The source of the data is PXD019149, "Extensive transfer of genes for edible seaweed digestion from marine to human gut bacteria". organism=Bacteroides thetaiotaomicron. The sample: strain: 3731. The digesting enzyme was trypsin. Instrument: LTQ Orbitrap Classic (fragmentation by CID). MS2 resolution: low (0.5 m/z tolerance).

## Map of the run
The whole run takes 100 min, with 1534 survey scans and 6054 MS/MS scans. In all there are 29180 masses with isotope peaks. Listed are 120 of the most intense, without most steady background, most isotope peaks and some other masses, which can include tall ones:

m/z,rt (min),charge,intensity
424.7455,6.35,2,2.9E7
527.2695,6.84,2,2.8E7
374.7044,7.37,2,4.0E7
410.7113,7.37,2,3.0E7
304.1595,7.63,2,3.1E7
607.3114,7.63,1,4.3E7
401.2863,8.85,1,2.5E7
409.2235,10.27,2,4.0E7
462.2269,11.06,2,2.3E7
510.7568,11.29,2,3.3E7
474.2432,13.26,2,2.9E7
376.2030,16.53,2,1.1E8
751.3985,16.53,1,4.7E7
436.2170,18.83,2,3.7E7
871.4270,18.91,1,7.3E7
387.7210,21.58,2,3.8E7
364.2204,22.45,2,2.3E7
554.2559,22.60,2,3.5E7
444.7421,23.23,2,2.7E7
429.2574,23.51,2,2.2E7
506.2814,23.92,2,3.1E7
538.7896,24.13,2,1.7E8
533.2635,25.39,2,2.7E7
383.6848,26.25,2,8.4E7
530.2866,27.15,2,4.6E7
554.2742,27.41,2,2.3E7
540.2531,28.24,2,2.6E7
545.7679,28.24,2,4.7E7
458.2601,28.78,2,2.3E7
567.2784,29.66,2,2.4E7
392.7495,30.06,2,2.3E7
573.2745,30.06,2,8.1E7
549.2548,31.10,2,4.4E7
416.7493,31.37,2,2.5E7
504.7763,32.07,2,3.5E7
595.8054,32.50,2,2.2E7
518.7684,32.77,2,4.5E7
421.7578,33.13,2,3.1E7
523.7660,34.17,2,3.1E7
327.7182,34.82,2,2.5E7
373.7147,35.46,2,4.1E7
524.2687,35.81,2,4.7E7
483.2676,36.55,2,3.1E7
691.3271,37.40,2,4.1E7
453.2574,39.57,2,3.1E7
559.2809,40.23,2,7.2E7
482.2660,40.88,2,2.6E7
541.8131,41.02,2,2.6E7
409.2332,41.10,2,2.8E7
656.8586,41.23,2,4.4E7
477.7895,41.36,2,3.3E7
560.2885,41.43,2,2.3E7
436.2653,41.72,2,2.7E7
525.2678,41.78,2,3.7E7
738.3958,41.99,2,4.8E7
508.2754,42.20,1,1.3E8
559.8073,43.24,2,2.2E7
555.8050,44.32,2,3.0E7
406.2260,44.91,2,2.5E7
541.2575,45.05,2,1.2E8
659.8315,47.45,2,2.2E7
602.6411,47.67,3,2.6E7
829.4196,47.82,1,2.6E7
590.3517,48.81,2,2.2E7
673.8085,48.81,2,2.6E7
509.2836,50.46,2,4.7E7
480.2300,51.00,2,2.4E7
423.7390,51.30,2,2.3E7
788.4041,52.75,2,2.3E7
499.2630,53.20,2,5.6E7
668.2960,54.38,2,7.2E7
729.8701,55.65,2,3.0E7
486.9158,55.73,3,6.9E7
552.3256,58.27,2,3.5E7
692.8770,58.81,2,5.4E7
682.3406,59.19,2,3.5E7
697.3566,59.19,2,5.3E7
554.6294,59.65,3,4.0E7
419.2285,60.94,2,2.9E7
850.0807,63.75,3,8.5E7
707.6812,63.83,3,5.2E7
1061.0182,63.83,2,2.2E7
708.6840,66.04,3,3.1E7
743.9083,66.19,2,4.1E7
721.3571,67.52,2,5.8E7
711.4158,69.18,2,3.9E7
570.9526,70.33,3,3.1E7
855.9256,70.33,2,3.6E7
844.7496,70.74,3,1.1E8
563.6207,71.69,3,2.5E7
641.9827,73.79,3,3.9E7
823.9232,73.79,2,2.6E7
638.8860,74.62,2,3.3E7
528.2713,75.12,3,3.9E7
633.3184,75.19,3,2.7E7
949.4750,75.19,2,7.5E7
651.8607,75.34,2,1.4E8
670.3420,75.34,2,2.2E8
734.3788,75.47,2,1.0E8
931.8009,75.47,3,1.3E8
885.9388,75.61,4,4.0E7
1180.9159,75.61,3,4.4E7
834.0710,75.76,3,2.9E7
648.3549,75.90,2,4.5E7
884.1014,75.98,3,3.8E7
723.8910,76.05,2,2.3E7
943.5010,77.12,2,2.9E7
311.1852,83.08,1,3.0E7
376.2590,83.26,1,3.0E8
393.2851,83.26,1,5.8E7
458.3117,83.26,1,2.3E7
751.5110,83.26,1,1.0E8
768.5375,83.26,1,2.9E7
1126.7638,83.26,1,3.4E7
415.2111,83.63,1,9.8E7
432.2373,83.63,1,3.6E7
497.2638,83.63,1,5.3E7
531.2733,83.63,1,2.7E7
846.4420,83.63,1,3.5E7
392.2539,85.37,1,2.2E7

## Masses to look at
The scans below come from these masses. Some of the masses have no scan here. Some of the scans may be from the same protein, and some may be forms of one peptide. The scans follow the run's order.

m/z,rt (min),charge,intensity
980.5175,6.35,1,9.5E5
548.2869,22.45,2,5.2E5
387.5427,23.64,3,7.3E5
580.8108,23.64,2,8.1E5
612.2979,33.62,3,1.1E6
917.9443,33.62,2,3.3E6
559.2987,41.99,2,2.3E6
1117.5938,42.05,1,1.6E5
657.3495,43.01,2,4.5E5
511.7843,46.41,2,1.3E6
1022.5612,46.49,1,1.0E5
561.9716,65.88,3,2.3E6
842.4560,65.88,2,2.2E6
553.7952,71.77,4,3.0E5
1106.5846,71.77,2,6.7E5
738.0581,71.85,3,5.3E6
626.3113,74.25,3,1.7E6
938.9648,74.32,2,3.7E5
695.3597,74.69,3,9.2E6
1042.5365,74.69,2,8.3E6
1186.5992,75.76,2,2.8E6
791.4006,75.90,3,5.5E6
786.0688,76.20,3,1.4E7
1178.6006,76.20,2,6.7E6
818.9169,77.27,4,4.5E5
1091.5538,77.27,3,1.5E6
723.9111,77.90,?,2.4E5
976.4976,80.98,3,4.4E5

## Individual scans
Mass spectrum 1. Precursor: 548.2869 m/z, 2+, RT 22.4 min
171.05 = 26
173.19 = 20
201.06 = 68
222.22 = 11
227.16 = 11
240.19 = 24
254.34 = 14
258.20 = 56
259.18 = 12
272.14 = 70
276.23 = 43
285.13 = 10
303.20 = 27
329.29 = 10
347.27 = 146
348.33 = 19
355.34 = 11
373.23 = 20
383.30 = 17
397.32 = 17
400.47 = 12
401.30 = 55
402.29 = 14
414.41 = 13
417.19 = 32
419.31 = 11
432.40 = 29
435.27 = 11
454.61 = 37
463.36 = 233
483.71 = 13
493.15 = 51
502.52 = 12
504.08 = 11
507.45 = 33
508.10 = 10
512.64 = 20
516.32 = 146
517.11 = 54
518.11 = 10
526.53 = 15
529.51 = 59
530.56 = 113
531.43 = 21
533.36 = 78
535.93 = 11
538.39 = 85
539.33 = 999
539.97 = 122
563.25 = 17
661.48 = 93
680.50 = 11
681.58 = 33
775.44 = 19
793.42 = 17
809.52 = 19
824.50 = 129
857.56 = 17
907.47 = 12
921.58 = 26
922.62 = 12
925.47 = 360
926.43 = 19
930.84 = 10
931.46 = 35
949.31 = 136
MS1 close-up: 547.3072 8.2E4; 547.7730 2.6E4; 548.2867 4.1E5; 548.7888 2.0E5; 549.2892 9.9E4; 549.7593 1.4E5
Peptide: AVTYQTEGVK, probability 99%
Protein: Endoribonuclease YbeY (ybeY, Q8A2M2)
Fragment ions: 303.20 [y3] | 432.40 [y4] | 533.36 [y5] | 661.48 [y6] | 824.50 [y7] | 925.47 [y8] | 463.36 [y8++] | 171.05 [b2] | 272.14 [b3] | 949.31 [b9] | 516.32 [y5-NH3] | 417.19 [b4-H2O] | 931.46 [b9-H2O] | 921.58 [a9] | 539.33 [prec-H2O++] | 926.43 [y8 isotope]

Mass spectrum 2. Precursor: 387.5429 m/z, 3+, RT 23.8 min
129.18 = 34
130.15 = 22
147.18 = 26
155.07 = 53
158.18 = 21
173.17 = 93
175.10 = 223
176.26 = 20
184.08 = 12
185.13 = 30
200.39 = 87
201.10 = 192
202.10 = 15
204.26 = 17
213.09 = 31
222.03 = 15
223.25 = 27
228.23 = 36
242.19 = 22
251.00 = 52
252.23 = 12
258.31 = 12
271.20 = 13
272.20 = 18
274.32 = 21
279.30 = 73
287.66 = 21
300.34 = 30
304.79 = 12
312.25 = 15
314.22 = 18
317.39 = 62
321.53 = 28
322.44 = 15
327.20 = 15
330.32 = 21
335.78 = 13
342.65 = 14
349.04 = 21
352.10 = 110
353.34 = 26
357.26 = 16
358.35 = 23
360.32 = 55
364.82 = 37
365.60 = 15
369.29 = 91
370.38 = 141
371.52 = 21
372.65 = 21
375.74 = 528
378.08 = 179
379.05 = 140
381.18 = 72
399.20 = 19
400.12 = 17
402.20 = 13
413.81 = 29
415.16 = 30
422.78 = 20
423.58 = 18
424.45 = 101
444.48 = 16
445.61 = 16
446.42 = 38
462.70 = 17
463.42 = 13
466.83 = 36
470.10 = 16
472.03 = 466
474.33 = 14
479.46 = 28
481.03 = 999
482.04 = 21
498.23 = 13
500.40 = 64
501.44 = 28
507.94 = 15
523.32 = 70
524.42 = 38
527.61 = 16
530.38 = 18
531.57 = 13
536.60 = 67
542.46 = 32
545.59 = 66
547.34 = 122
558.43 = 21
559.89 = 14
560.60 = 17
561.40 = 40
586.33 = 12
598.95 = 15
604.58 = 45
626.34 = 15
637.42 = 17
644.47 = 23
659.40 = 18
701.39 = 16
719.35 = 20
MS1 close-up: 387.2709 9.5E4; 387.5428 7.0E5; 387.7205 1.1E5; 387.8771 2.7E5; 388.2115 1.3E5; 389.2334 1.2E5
Peptide: AEIKN[+0.9840]GTELGK, probability 99%
Protein: Adenylate kinase (adk, Q89ZJ0)
Fragment ions: 147.18 [y1] | 317.39 [y3] | 446.42 [y4] | 547.34 [y5] | 719.35 [y7] | 424.45 [y8++] | 481.03 [y9++] | 201.10 [b2] | 472.03 [y9-H2O++] | 173.17 [a2]

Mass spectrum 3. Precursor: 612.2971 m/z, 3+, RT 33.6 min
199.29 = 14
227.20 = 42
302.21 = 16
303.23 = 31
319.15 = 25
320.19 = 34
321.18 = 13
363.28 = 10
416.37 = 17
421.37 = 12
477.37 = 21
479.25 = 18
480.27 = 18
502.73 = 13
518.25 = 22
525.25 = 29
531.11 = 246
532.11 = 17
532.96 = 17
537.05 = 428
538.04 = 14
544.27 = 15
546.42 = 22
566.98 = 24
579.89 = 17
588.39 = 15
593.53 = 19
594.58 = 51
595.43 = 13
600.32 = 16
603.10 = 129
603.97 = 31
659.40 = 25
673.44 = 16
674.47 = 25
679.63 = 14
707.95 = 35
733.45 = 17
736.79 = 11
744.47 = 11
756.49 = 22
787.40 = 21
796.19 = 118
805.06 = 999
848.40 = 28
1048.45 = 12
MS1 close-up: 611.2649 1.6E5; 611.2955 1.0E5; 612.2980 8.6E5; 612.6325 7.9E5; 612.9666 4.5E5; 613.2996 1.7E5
Peptide: LLPPPPEDQDQQNTDK, probability 99%
Protein: Biopolymer transport protein ExbD/TolR (BatF92_33550, A0A139JTP0)
Fragment ions: 477.37 [y4] | 303.23 [y5++] | 848.40 [y7] | 546.42 [y9++] | 659.40 [y11++] | 707.95 [y12++] | 756.49 [y13++] | 805.06 [y14++] | 227.20 [b2] | 518.25 [b5] | 787.40 [b14++] | 796.19 [y14-H2O++]

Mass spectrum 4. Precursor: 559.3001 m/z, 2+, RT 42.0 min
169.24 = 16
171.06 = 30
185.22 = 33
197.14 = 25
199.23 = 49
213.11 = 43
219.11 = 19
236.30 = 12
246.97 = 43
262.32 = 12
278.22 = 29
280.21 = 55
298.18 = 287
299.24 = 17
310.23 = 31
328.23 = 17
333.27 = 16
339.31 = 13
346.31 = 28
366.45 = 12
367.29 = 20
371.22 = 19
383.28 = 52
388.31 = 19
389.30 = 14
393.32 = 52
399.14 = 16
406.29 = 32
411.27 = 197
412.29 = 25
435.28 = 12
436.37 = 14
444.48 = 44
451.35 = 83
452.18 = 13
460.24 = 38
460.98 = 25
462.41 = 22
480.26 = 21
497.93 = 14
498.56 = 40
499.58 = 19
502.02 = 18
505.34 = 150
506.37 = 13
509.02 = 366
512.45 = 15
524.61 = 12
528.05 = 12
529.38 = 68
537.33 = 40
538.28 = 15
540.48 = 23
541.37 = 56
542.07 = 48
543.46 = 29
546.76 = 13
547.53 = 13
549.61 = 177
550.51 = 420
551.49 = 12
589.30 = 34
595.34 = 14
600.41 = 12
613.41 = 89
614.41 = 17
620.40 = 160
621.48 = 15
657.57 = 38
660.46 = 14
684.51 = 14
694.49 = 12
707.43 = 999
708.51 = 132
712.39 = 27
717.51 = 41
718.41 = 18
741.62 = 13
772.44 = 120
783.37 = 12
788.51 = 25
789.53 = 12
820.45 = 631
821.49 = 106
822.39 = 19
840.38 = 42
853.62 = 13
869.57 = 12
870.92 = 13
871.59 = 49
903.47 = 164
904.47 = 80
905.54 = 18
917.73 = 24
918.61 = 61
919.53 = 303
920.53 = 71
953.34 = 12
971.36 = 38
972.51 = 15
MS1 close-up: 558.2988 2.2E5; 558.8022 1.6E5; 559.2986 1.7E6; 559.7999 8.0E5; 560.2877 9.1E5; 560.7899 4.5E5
Peptide: TPVLSDVQMK, probability 99%
Protein: Small ribosomal subunit protein bS6 (rpsF, Q8A5S5)
Fragment ions: 278.22 [y2] | 406.29 [y3] | 505.34 [y4] | 620.40 [y5] | 707.43 [y6] | 820.45 [y7] | 919.53 [y8] | 460.24 [y8++] | 509.02 [y9++] | 199.23 [b2] | 298.18 [b3] | 411.27 [b4] | 613.41 [b6] | 712.39 [b7] | 840.38 [b8] | 451.35 [y8-H2O++] | 280.21 [b3-H2O] | 393.32 [b4-H2O] | 480.26 [b5-H2O] | 171.06 [a2] | 383.28 [a4] | 550.51 [prec-H2O++] | 412.29 [b4 isotope] | 506.37 [y4 isotope] | 614.41 [b6 isotope] | 621.48 [y5 isotope] | 708.51 [y6 isotope] | 821.49 [y7 isotope] | 920.53 [y8 isotope]

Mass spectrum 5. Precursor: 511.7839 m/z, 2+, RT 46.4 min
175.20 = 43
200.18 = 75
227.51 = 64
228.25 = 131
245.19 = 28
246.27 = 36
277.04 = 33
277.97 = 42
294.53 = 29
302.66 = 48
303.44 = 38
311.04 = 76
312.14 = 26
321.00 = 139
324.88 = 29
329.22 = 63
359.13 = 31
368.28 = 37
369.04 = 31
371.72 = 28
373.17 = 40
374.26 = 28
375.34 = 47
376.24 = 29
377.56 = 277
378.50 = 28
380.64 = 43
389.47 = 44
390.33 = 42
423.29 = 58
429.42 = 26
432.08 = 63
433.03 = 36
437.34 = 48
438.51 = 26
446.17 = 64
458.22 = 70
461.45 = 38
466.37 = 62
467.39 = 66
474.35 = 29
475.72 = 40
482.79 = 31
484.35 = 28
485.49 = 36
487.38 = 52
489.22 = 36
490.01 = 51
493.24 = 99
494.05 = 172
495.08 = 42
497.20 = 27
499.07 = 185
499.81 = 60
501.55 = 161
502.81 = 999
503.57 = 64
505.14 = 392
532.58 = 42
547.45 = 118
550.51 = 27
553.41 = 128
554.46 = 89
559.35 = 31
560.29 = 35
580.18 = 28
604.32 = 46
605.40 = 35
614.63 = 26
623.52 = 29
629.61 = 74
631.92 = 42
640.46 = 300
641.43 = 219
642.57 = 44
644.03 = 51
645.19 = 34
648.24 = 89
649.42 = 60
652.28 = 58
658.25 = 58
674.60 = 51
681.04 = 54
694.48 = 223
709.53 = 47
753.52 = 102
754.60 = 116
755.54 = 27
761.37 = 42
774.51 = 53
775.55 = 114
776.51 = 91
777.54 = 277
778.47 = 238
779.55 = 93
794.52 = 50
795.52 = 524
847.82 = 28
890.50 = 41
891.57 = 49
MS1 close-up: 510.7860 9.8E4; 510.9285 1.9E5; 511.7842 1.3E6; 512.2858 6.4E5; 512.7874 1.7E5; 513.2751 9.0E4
Peptide: NLTFSTIAR, probability 90%; else NLTFTSIAR, probability 5%
Two adjacent residues could be the other way round.
Protein: Helix-turn-helix transcriptional regulator (GAN91_28030, A0A6I0PUP9)
Fragment ions (first sequence): 175.20 [y1] | 246.27 [y2] | 547.45 [y5] | 694.48 [y6] | 795.52 [y7] | 228.25 [b2] | 329.22 [b3] | 777.54 [b7] | 891.57 [y8-NH3] | 502.81 [prec-H2O++]

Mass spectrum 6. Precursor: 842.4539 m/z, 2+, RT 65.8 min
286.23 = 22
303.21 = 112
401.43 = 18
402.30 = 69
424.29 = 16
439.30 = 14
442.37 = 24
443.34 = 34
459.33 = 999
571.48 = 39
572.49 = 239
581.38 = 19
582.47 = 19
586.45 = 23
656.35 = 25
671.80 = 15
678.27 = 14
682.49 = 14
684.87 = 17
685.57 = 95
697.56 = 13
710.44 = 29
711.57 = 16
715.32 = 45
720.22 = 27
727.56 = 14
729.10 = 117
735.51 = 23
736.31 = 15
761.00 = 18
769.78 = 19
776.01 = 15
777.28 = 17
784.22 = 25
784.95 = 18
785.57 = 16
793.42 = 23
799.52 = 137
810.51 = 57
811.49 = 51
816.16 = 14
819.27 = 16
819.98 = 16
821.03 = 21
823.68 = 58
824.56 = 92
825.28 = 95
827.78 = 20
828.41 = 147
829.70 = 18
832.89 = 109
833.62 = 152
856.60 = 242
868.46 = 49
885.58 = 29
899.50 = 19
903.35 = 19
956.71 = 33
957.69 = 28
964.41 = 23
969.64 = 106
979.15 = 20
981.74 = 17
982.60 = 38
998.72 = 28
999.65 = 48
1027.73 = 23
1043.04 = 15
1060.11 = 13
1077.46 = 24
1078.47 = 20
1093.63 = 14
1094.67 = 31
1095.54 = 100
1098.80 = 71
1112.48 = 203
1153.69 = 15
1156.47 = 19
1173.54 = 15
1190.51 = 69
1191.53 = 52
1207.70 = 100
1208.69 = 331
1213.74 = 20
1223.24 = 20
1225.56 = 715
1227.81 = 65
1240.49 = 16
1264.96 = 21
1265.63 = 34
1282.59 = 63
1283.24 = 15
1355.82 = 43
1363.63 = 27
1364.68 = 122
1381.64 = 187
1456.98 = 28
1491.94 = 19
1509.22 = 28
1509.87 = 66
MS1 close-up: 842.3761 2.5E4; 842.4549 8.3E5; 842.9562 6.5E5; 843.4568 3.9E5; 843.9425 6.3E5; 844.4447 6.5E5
Peptide: NLTQEELGNLIGVQR, probability 99%
Protein: Helix-turn-helix transcriptional regulator (GAN91_28030, A0A6I0PUP9)
Fragment ions: 303.21 [y2] | 402.30 [y3] | 459.33 [y4] | 572.49 [y5] | 685.57 [y6] | 799.52 [y7] | 856.60 [y8] | 969.64 [y9] | 1098.80 [y10] | 1227.81 [y11] | 1355.82 [y12] | 1456.98 [y13] | 729.10 [y13++] | 586.45 [b5] | 715.32 [b6] | 828.41 [b7] | 885.58 [b8] | 999.65 [b9] | 1112.48 [b10] | 1225.56 [b11] | 1282.59 [b12] | 1381.64 [b13] | 1509.87 [b14] | 286.23 [y2-NH3] | 442.37 [y4-NH3] | 810.51 [b7-H2O] | 868.46 [b8-NH3] | 982.60 [b9-NH3] | 1094.67 [b10-H2O] | 1095.54 [b10-NH3] | 1207.70 [b11-H2O] | 1208.69 [b11-NH3] | 1265.63 [b12-NH3] | 1363.63 [b13-H2O] | 1364.68 [b13-NH3] | 833.62 [prec-H2O++]

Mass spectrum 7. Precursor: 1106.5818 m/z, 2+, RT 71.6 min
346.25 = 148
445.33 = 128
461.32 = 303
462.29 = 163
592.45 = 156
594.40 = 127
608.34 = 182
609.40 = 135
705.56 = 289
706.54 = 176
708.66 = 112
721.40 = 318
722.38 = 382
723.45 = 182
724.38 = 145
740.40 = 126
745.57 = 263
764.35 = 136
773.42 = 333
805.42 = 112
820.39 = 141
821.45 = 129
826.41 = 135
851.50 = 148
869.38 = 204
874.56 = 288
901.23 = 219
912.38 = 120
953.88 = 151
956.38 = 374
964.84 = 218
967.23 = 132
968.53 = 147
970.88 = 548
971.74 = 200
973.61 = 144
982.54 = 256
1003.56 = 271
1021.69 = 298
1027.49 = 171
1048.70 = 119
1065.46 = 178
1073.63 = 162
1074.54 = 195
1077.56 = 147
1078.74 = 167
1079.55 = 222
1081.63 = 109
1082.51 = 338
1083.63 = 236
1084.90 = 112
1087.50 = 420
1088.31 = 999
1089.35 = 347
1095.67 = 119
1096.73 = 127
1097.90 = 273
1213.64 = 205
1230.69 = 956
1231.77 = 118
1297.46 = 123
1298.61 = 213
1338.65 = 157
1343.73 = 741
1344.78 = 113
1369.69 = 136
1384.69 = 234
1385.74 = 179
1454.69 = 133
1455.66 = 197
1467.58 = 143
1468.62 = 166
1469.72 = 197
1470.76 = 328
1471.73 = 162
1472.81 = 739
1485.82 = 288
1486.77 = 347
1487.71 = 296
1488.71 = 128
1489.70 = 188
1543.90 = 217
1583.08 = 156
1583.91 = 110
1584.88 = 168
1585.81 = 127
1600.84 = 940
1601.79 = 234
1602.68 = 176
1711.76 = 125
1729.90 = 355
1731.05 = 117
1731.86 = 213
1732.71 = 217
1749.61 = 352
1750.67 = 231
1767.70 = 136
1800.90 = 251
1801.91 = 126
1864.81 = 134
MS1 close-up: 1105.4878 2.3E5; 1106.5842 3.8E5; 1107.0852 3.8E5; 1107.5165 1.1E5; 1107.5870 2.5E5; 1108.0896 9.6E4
Peptide: GILQAEGAEIINEENWGLKK, probability 99%
Protein: Small ribosomal subunit protein bS6 (rpsF, Q8A5S5)
Fragment ions: 445.33 [y4] | 745.57 [y6] | 874.56 [y7] | 1003.56 [y8] | 1230.69 [y10] | 1343.73 [y11] | 1472.81 [y12] | 1543.90 [y13] | 1600.84 [y14] | 1729.90 [y15] | 1800.90 [y16] | 901.23 [y16++] | 1021.69 [y18++] | 740.40 [b8] | 869.38 [b9] | 982.54 [b10] | 1095.67 [b11] | 1338.65 [b13] | 1213.64 [y10-NH3] | 594.40 [b6-H2O] | 722.38 [b8-H2O] | 851.50 [b9-H2O] | 1077.56 [b11-H2O] | 1097.90 [prec-H2O++] | 1231.77 [y10 isotope] | 1344.78 [y11 isotope] | 1601.79 [y14 isotope] | 1731.05 [y15 isotope] | 1801.91 [y16 isotope]

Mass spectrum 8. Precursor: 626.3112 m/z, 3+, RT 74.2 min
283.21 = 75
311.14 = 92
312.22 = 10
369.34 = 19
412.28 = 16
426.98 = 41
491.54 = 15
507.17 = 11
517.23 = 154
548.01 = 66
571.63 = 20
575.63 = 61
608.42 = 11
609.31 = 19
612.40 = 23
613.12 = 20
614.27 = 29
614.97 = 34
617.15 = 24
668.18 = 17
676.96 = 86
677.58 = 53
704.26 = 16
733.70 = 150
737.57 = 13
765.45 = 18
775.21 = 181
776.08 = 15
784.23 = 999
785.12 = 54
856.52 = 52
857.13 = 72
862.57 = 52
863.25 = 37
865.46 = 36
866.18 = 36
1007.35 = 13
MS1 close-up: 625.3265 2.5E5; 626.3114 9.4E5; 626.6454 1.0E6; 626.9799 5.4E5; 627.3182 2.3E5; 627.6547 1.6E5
Peptide: FYTLEEIEDKYIGEK, probability 99%
Protein: Helix-turn-helix transcriptional regulator (GAN91_28030, A0A6I0PUP9)
Fragment ions: 426.98 [y7++] | 548.01 [y9++] | 612.40 [y10++] | 676.96 [y11++] | 733.70 [y12++] | 784.23 [y13++] | 865.46 [y14++] | 311.14 [b2] | 517.23 [y13-H2O+++] | 856.52 [y14-H2O++] | 283.21 [a2] | 775.21 [y13-H2O++ or y13-NH3++]

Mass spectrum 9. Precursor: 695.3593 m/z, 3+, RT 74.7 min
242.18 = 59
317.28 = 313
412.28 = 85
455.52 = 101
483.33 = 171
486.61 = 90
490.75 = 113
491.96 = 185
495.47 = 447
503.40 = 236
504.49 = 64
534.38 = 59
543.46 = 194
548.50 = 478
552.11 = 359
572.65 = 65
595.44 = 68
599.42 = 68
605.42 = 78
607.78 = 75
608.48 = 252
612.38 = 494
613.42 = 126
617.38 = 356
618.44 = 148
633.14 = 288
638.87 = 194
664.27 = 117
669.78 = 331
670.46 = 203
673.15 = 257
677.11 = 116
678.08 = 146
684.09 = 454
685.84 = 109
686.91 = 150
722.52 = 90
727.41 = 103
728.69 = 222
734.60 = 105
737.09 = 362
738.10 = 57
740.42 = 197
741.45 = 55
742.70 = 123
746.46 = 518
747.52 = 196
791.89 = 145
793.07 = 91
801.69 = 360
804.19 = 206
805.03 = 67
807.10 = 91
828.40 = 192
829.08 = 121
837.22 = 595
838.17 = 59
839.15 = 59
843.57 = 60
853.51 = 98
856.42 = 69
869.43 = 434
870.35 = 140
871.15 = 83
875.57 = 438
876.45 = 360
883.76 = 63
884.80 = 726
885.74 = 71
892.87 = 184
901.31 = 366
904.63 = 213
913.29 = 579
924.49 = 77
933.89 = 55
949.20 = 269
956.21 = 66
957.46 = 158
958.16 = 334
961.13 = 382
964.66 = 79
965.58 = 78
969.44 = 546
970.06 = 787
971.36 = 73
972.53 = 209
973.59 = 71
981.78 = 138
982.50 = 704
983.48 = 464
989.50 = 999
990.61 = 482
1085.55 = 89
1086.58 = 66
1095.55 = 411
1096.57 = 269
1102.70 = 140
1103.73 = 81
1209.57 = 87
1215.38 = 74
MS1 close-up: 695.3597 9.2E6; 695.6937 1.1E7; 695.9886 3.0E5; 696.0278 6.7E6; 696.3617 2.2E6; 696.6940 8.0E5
Relative to scan 7, the neutral mass is about 128.09 Da lighter. The peaks in common include that scan's b8, b9, b10 and b11. Shifted by that mass, divided by the ion's charge: scan 7's y4 to 317.28 (y3 here), y6 to 617.38 (y5 here), y7 to 746.46 (y6 here), y10 to 1102.70 (y9 here), y16++ to 837.22 (y15++ here).
Peptide: GILQAEGAEIINEENWGLK, probability 99%
Protein: Small ribosomal subunit protein bS6 (rpsF, Q8A5S5)
Fragment ions: 317.28 [y3] | 503.40 [y4] | 617.38 [y5] | 746.46 [y6] | 989.50 [y8] | 495.47 [y8++] | 1102.70 [y9] | 552.11 [y9++] | 608.48 [y10++] | 673.15 [y11++] | 737.09 [y13++] | 801.69 [y14++] | 837.22 [y15++] | 901.31 [y16++] | 957.46 [y17++] | 412.28 [b4] | 483.33 [b5] | 612.38 [b6] | 740.42 [b8] | 869.43 [b9] | 982.50 [b10] | 491.96 [b10++] | 1095.55 [b11] | 548.50 [b11++] | 1209.57 [b12] | 605.42 [b12++] | 669.78 [b13++] | 734.60 [b14++] | 884.80 [b16++] | 913.29 [b17++] | 969.44 [b18++] | 1085.55 [y9-NH3] | 595.44 [b6-NH3] | 875.57 [y7 or b16-H2O++] | 504.49 [y4 isotope] | 613.42 [b6 isotope] | 618.44 [y5 isotope] | 741.45 [b8 isotope] | 747.52 [y6 isotope] | 870.35 [b9 isotope] | 983.48 [b10 isotope] | 990.61 [y8 isotope] | 1086.58 [y9-NH3 isotope] | 1096.57 [b11 isotope] | 1103.73 [y9 isotope]

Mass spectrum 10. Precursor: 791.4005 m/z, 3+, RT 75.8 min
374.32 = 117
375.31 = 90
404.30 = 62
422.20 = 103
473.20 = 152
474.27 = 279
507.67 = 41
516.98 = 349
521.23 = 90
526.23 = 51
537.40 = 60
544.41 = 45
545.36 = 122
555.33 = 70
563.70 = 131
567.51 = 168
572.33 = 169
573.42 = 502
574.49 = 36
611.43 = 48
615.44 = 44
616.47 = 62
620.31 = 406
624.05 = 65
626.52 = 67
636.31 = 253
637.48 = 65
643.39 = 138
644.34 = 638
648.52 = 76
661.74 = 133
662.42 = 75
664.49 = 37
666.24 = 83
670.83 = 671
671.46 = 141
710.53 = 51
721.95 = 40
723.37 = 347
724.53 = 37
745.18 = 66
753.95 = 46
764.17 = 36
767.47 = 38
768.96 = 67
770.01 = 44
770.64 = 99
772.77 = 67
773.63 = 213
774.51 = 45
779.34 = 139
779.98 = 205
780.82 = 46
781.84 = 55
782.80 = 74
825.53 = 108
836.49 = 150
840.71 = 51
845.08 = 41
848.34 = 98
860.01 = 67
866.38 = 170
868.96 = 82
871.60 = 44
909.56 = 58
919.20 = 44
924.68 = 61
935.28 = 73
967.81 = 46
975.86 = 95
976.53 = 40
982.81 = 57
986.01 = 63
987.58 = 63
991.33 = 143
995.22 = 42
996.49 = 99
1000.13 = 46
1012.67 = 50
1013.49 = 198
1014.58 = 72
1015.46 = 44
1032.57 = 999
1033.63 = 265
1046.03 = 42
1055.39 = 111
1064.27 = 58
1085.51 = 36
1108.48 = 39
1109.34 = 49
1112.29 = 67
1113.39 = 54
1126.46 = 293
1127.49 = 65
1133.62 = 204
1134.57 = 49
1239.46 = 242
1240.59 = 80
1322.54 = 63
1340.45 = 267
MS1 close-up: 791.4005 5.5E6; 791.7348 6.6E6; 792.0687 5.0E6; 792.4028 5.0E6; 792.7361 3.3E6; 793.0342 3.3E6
Peptide: MNQYETVFILTPVLSDVQM[+15.9949]K, probability 99%
Protein: Small ribosomal subunit protein bS6 (rpsF, Q8A5S5)
Fragment ions: 422.20 [y3] | 521.23 [y4] | 636.31 [y5] | 723.37 [y6] | 836.49 [y7] | 1032.57 [y9] | 516.98 [y9++] | 1133.62 [y10] | 567.51 [y10++] | 624.05 [y11++] | 753.95 [y13++] | 1000.13 [y17++] | 1064.27 [y18++] | 374.32 [b3] | 666.24 [b5] | 767.47 [b6] | 866.38 [b7] | 1013.49 [b8] | 1126.46 [b9] | 620.31 [b10++] | 670.83 [b11++] | 768.96 [b13++] | 825.53 [b14++] | 868.96 [b15++] | 848.34 [b7-H2O] | 996.49 [b8-NH3] | 1108.48 [b9-H2O] | 637.48 [y5 isotope] | 724.53 [y6 isotope] | 1033.63 [y9 isotope] | 1127.49 [b9 isotope] | 1134.57 [y10 isotope]

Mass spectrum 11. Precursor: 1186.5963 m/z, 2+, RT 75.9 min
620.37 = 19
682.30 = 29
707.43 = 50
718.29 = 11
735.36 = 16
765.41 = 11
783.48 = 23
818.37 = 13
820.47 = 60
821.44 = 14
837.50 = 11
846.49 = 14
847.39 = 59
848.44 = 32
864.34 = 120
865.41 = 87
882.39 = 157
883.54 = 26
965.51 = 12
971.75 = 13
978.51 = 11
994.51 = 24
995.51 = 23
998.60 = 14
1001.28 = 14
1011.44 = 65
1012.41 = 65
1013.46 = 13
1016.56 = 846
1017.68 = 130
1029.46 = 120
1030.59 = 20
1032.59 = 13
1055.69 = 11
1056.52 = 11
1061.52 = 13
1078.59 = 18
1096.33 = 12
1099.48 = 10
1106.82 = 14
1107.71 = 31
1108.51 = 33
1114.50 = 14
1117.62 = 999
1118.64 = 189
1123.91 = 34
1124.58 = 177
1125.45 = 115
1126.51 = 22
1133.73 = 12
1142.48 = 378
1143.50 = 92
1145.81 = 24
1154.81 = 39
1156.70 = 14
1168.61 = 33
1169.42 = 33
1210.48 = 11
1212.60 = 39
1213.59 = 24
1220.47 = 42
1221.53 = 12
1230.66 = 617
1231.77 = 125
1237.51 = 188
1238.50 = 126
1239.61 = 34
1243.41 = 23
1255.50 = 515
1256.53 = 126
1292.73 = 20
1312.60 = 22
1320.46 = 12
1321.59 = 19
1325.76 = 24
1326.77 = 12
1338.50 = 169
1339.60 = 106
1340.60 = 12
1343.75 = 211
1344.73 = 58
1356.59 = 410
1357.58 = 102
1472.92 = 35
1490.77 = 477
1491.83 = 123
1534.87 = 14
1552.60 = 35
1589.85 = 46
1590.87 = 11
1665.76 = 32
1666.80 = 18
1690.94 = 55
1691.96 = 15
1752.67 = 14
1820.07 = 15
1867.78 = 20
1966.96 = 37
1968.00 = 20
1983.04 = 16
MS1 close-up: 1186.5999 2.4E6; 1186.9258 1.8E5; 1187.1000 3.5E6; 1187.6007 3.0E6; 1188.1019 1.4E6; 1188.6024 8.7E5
Relative to scan 4, this peptide measures about 1254.59 Da heavier. The peaks in common include scan 4's y6 and y7. Moved by the same mass: that scan's b4 to 1665.76 (b14 here), b6 to 1867.78 (b16 here), b7 to 1966.96 (b17 here).
Peptide: M[+15.9949]NQYETVFILTPVLSDVQMK, probability 99%
Protein: Small ribosomal subunit protein bS6 (rpsF, Q8A5S5)
Fragment ions: 707.43 [y6] | 820.47 [y7] | 1016.56 [y9] | 1117.62 [y10] | 1230.66 [y11] | 1343.75 [y12] | 1490.77 [y13] | 1589.85 [y14] | 1690.94 [y15] | 682.30 [b5] | 783.48 [b6] | 882.39 [b7] | 1029.46 [b8] | 1142.48 [b9] | 1255.50 [b10] | 1356.59 [b11] | 1665.76 [b14] | 1867.78 [b16] | 1966.96 [b17] | 1212.60 [y11-H2O] | 1325.76 [y12-H2O] | 1472.92 [y13-H2O] | 864.34 [b7-H2O] | 1011.44 [b8-H2O] | 1124.58 [b9-H2O] | 1237.51 [b10-H2O] | 1338.50 [b11-H2O] | 821.44 [y7 isotope] | 883.54 [b7 isotope] | 1017.68 [y9 isotope] | 1030.59 [b8 isotope] | 1118.64 [y10 isotope] | 1143.50 [b9 isotope] | 1231.77 [y11 isotope] | 1238.50 [b10-H2O isotope] | 1256.53 [b10 isotope] | 1344.73 [y12 isotope] | 1357.58 [b11 isotope] | 1491.83 [y13 isotope] | 1590.87 [y14 isotope] | 1666.80 [b14 isotope] | 1691.96 [y15 isotope] | 1968.00 [b17 isotope]

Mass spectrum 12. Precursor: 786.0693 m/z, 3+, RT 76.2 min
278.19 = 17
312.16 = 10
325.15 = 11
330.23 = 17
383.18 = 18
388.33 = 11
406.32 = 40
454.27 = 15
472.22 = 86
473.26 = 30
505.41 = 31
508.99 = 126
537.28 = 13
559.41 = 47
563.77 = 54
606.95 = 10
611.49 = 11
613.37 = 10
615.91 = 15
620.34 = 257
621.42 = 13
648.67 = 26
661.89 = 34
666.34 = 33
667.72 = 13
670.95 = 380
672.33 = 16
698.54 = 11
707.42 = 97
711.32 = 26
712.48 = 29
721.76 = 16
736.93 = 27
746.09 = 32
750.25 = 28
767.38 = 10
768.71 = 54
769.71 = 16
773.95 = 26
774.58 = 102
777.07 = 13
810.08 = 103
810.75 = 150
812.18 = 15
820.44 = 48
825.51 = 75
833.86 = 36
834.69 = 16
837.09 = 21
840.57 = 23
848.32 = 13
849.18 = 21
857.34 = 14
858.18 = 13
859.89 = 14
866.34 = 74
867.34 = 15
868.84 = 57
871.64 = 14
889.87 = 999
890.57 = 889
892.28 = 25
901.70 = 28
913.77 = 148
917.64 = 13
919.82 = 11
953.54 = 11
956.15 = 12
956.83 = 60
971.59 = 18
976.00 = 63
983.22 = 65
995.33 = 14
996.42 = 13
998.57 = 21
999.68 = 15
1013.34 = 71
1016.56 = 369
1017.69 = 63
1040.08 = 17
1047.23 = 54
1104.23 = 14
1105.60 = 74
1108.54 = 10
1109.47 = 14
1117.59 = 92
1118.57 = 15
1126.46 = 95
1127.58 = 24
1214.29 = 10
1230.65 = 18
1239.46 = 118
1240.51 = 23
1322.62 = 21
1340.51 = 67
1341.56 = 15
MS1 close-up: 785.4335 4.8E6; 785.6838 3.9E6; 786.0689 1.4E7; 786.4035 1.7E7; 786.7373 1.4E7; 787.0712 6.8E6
Compared with scan 11, the neutral mass is about 15.99 Da lighter. Recurring here: that scan's y6, y7, y9 and y10. Shifted by that mass: scan 11's b5 to 666.34, b7 to 866.34, b8 to 1013.34, b9 to 1126.46, b10 to 1239.46.
Peptide: MNQYETVFILTPVLSDVQMK, probability 99%
Protein: Small ribosomal subunit protein bS6 (rpsF, Q8A5S5)
Fragment ions: 406.32 [y3] | 505.41 [y4] | 707.42 [y6] | 820.44 [y7] | 1016.56 [y9] | 508.99 [y9++] | 1117.59 [y10] | 559.41 [y10++] | 746.09 [y13++] | 666.34 [b5] | 866.34 [b7] | 1013.34 [b8] | 1126.46 [b9] | 1239.46 [b10] | 1340.51 [b11] | 670.95 [b11++] | 825.51 [b14++] | 868.84 [b15++] | 976.00 [b17++] | 1105.60 [b19++] | 998.57 [y9-H2O] | 750.25 [b6-NH3] | 1322.62 [b11-H2O] | 661.89 [b11-H2O++] | 620.34 [y5 or b10++] | 867.34 [b7 isotope] | 999.68 [y9-H2O isotope] | 1017.69 [y9 isotope] | 1118.57 [y10 isotope] | 1127.58 [b9 isotope] | 1240.51 [b10 isotope] | 1341.56 [b11 isotope]

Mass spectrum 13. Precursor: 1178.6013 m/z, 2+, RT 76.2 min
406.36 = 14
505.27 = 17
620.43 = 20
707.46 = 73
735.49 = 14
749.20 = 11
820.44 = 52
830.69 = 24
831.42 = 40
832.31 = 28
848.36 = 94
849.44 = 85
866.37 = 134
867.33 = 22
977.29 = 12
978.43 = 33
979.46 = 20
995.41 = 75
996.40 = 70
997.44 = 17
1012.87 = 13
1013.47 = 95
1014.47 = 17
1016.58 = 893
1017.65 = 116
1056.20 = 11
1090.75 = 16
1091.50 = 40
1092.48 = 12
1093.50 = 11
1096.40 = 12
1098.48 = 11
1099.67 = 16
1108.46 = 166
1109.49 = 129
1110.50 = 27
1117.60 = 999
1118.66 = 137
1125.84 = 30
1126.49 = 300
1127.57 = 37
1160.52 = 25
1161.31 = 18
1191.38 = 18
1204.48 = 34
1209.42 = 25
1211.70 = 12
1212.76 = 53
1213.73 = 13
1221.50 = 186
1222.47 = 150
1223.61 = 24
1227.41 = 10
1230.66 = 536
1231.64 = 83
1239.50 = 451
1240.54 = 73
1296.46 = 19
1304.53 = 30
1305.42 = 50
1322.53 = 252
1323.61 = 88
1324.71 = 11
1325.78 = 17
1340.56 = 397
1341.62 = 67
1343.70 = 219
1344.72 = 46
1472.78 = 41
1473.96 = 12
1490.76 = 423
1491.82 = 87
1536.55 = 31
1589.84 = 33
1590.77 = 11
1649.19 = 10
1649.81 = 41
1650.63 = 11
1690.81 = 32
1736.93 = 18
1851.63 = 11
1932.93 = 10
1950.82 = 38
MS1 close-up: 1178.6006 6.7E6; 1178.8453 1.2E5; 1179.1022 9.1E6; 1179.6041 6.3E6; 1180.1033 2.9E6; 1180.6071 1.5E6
Same neutral mass as scan 12, in a different charge state and at about the same time. The peaks in common include scan 12's b9, b10, b11, y4, y6, y7, y9 and y10.
Peptide: MNQYETVFILTPVLSDVQMK, probability 99%
Protein: Small ribosomal subunit protein bS6 (rpsF, Q8A5S5)
Fragment ions: 505.27 [y4] | 707.46 [y6] | 820.44 [y7] | 1016.58 [y9] | 1117.60 [y10] | 1230.66 [y11] | 1343.70 [y12] | 1490.76 [y13] | 1589.84 [y14] | 1690.81 [y15] | 866.37 [b7] | 1013.47 [b8] | 1126.49 [b9] | 1239.50 [b10] | 1340.56 [b11] | 1649.81 [b14] | 1212.76 [y11-H2O] | 1325.78 [y12-H2O] | 1472.78 [y13-H2O] | 848.36 [b7-H2O] | 995.41 [b8-H2O] | 1108.46 [b9-H2O] | 1221.50 [b10-H2O] | 1322.53 [b11-H2O] | 1932.93 [b17-H2O] | 867.33 [b7 isotope] | 1014.47 [b8 isotope] | 1017.65 [y9 isotope] | 1118.66 [y10 isotope] | 1127.57 [b9 isotope] | 1222.47 [b10-H2O isotope] | 1231.64 [y11 isotope] | 1240.54 [b10 isotope] | 1341.62 [b11 isotope] | 1344.72 [y12 isotope] | 1473.96 [y13-H2O isotope] | 1491.82 [y13 isotope] | 1590.77 [y14 isotope] | 1650.63 [b14 isotope]

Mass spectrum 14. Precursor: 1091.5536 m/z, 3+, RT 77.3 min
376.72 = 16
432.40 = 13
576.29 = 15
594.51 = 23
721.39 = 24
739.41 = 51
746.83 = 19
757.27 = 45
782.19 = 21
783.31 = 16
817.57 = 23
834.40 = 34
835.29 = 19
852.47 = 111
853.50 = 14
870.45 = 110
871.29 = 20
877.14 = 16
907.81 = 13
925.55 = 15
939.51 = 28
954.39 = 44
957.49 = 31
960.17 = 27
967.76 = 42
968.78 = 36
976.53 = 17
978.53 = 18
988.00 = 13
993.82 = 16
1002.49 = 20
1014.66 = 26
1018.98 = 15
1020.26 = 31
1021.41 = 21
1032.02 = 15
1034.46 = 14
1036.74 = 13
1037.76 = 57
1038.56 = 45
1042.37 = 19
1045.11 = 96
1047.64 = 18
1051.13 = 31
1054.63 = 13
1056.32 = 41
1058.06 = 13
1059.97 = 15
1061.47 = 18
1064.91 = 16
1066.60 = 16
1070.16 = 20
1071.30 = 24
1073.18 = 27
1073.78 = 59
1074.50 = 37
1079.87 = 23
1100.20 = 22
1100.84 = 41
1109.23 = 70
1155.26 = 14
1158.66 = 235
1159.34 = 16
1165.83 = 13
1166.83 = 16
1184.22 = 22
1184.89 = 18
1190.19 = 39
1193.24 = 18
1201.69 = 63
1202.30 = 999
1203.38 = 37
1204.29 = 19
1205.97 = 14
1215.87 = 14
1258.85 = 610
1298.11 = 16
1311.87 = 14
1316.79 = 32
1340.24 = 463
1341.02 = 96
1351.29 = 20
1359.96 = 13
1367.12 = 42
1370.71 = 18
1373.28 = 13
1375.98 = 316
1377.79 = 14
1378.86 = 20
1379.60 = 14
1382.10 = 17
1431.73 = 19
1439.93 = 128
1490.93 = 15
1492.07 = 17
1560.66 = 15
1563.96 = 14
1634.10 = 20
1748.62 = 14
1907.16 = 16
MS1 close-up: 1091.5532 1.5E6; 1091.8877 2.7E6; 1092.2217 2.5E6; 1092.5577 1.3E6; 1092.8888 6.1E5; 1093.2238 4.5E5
Peptide: GSSYQAYISVQNELVAAYNELRDELALQK, probability 99%
Protein: Biopolymer transport protein ExbD/TolR (BatF92_33550, A0A139JTP0)
Fragment ions: 817.57 [y14++] | 1045.11 [y18++] | 1109.23 [y19++] | 1158.66 [y20++] | 1202.30 [y21++] | 1258.85 [y22++] | 1340.24 [y23++] | 1375.98 [y24++] | 1439.93 [y25++] | 1014.66 [y26+++] | 757.27 [b7] | 870.45 [b8] | 957.49 [b9] | 1056.32 [b10] | 1100.20 [y19-H2O++] | 739.41 [b7-H2O] | 852.47 [b8-H2O] | 939.51 [b9-H2O] | 853.50 [b8-H2O isotope] | 871.29 [b8 isotope]

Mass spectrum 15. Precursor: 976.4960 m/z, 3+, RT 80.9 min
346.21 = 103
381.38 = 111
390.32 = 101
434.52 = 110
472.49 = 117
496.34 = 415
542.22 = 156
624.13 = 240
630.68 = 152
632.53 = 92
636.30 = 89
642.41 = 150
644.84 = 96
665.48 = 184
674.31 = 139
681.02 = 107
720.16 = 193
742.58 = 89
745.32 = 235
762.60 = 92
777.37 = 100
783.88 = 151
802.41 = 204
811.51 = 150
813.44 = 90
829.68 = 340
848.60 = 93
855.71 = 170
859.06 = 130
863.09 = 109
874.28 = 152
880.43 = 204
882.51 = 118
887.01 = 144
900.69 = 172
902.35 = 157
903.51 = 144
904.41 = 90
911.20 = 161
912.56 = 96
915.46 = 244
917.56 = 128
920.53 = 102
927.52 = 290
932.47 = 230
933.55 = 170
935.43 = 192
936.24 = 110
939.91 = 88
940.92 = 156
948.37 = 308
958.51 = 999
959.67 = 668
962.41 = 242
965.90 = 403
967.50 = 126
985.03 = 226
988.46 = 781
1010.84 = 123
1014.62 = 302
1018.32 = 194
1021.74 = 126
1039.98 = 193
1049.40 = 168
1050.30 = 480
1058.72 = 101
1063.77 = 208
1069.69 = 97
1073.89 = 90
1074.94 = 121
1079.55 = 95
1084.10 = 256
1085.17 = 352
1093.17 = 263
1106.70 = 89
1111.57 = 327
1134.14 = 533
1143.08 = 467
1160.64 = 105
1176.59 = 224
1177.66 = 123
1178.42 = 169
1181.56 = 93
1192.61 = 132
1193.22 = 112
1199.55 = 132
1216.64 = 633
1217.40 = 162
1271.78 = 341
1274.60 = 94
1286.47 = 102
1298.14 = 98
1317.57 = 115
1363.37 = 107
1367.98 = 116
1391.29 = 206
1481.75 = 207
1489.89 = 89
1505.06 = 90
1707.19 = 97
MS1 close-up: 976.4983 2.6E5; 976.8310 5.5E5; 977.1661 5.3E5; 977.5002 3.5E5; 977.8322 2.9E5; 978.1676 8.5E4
Peptide: GYIDQGQLIPDELMIDILASVFDSFK, probability 90%
Protein: Adenylate kinase (adk, Q89ZJ0)
Fragment ions: 381.38 [y3] | 496.34 [y4] | 742.58 [y6] | 829.68 [y7] | 1176.59 [y21++] | 1298.14 [y23++] | 988.46 [b9] | 1014.62 [b18++] | 1050.30 [b19++] | 1143.08 [b21++] | 1216.64 [b22++] | 1391.29 [b25++] | 745.32 [b7-NH3] | 1134.14 [b21-H2O++]

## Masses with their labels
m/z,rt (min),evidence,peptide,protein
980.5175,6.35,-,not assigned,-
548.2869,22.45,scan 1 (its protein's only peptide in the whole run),AVTYQTEGVK,ybeY (rests on one peptide)
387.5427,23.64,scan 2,AEIKN[+0.9840]GTELGK,adk
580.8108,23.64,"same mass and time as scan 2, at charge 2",AEIKN[+0.9840]GTELGK,adk
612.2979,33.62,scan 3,LLPPPPEDQDQQNTDK,Biopolymer transport protein ExbD/TolR (A0A139JTP0)
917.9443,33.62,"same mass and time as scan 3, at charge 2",LLPPPPEDQDQQNTDK,Biopolymer transport protein ExbD/TolR (A0A139JTP0)
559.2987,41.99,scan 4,TPVLSDVQMK,rpsF
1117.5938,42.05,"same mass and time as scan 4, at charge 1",TPVLSDVQMK,rpsF
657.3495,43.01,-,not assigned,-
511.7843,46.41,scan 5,NLTFSTIAR,Helix-turn-helix transcriptional regulator (A0A6I0PUP9)
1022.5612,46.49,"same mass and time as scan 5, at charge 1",NLTFSTIAR,Helix-turn-helix transcriptional regulator (A0A6I0PUP9)
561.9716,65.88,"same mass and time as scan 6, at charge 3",NLTQEELGNLIGVQR,Helix-turn-helix transcriptional regulator (A0A6I0PUP9)
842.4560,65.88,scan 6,NLTQEELGNLIGVQR,Helix-turn-helix transcriptional regulator (A0A6I0PUP9)
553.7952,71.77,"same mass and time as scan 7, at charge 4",GILQAEGAEIINEENWGLKK,rpsF
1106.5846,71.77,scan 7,GILQAEGAEIINEENWGLKK,rpsF
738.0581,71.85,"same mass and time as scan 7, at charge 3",GILQAEGAEIINEENWGLKK,rpsF
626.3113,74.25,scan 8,FYTLEEIEDKYIGEK,Helix-turn-helix transcriptional regulator (A0A6I0PUP9)
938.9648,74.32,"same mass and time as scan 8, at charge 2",FYTLEEIEDKYIGEK,Helix-turn-helix transcriptional regulator (A0A6I0PUP9)
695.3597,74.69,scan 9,GILQAEGAEIINEENWGLK,rpsF
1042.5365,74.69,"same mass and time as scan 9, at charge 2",GILQAEGAEIINEENWGLK,rpsF
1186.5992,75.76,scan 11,M[+15.9949]NQYETVFILTPVLSDVQMK,rpsF
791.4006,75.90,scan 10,MNQYETVFILTPVLSDVQM[+15.9949]K,rpsF
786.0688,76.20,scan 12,MNQYETVFILTPVLSDVQMK,rpsF
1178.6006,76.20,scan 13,MNQYETVFILTPVLSDVQMK,rpsF
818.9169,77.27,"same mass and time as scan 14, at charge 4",GSSYQAYISVQNELVAAYNELRDELALQK,Biopolymer transport protein ExbD/TolR (A0A139JTP0)
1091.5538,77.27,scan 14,GSSYQAYISVQNELVAAYNELRDELALQK,Biopolymer transport protein ExbD/TolR (A0A139JTP0)
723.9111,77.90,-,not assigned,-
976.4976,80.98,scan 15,GYIDQGQLIPDELMIDILASVFDSFK,adk

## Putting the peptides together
- Scans 2 and 15: 2 peptides of Adenylate kinase (adk, Q89ZJ0). These scans cover residues 38-48 and 52-77 of its 189 residues.
- Scans 3 and 14: 2 peptides of Biopolymer transport protein ExbD/TolR (BatF92_33550, A0A139JTP0). These scans cover residues 42-57 and 132-160 of its 197 residues.
- Scans 4, 7, 9, 10, 11, 12 and 13: 4 peptides of Small ribosomal subunit protein bS6 (rpsF, Q8A5S5). These scans cover residues 1-20 and 28-47 of its 114 residues.
- Scans 5, 6 and 8: 3 peptides of Helix-turn-helix transcriptional regulator (GAN91_28030, A0A6I0PUP9). These scans cover residues 6-20, 49-63 and 74-82 of its 104 residues.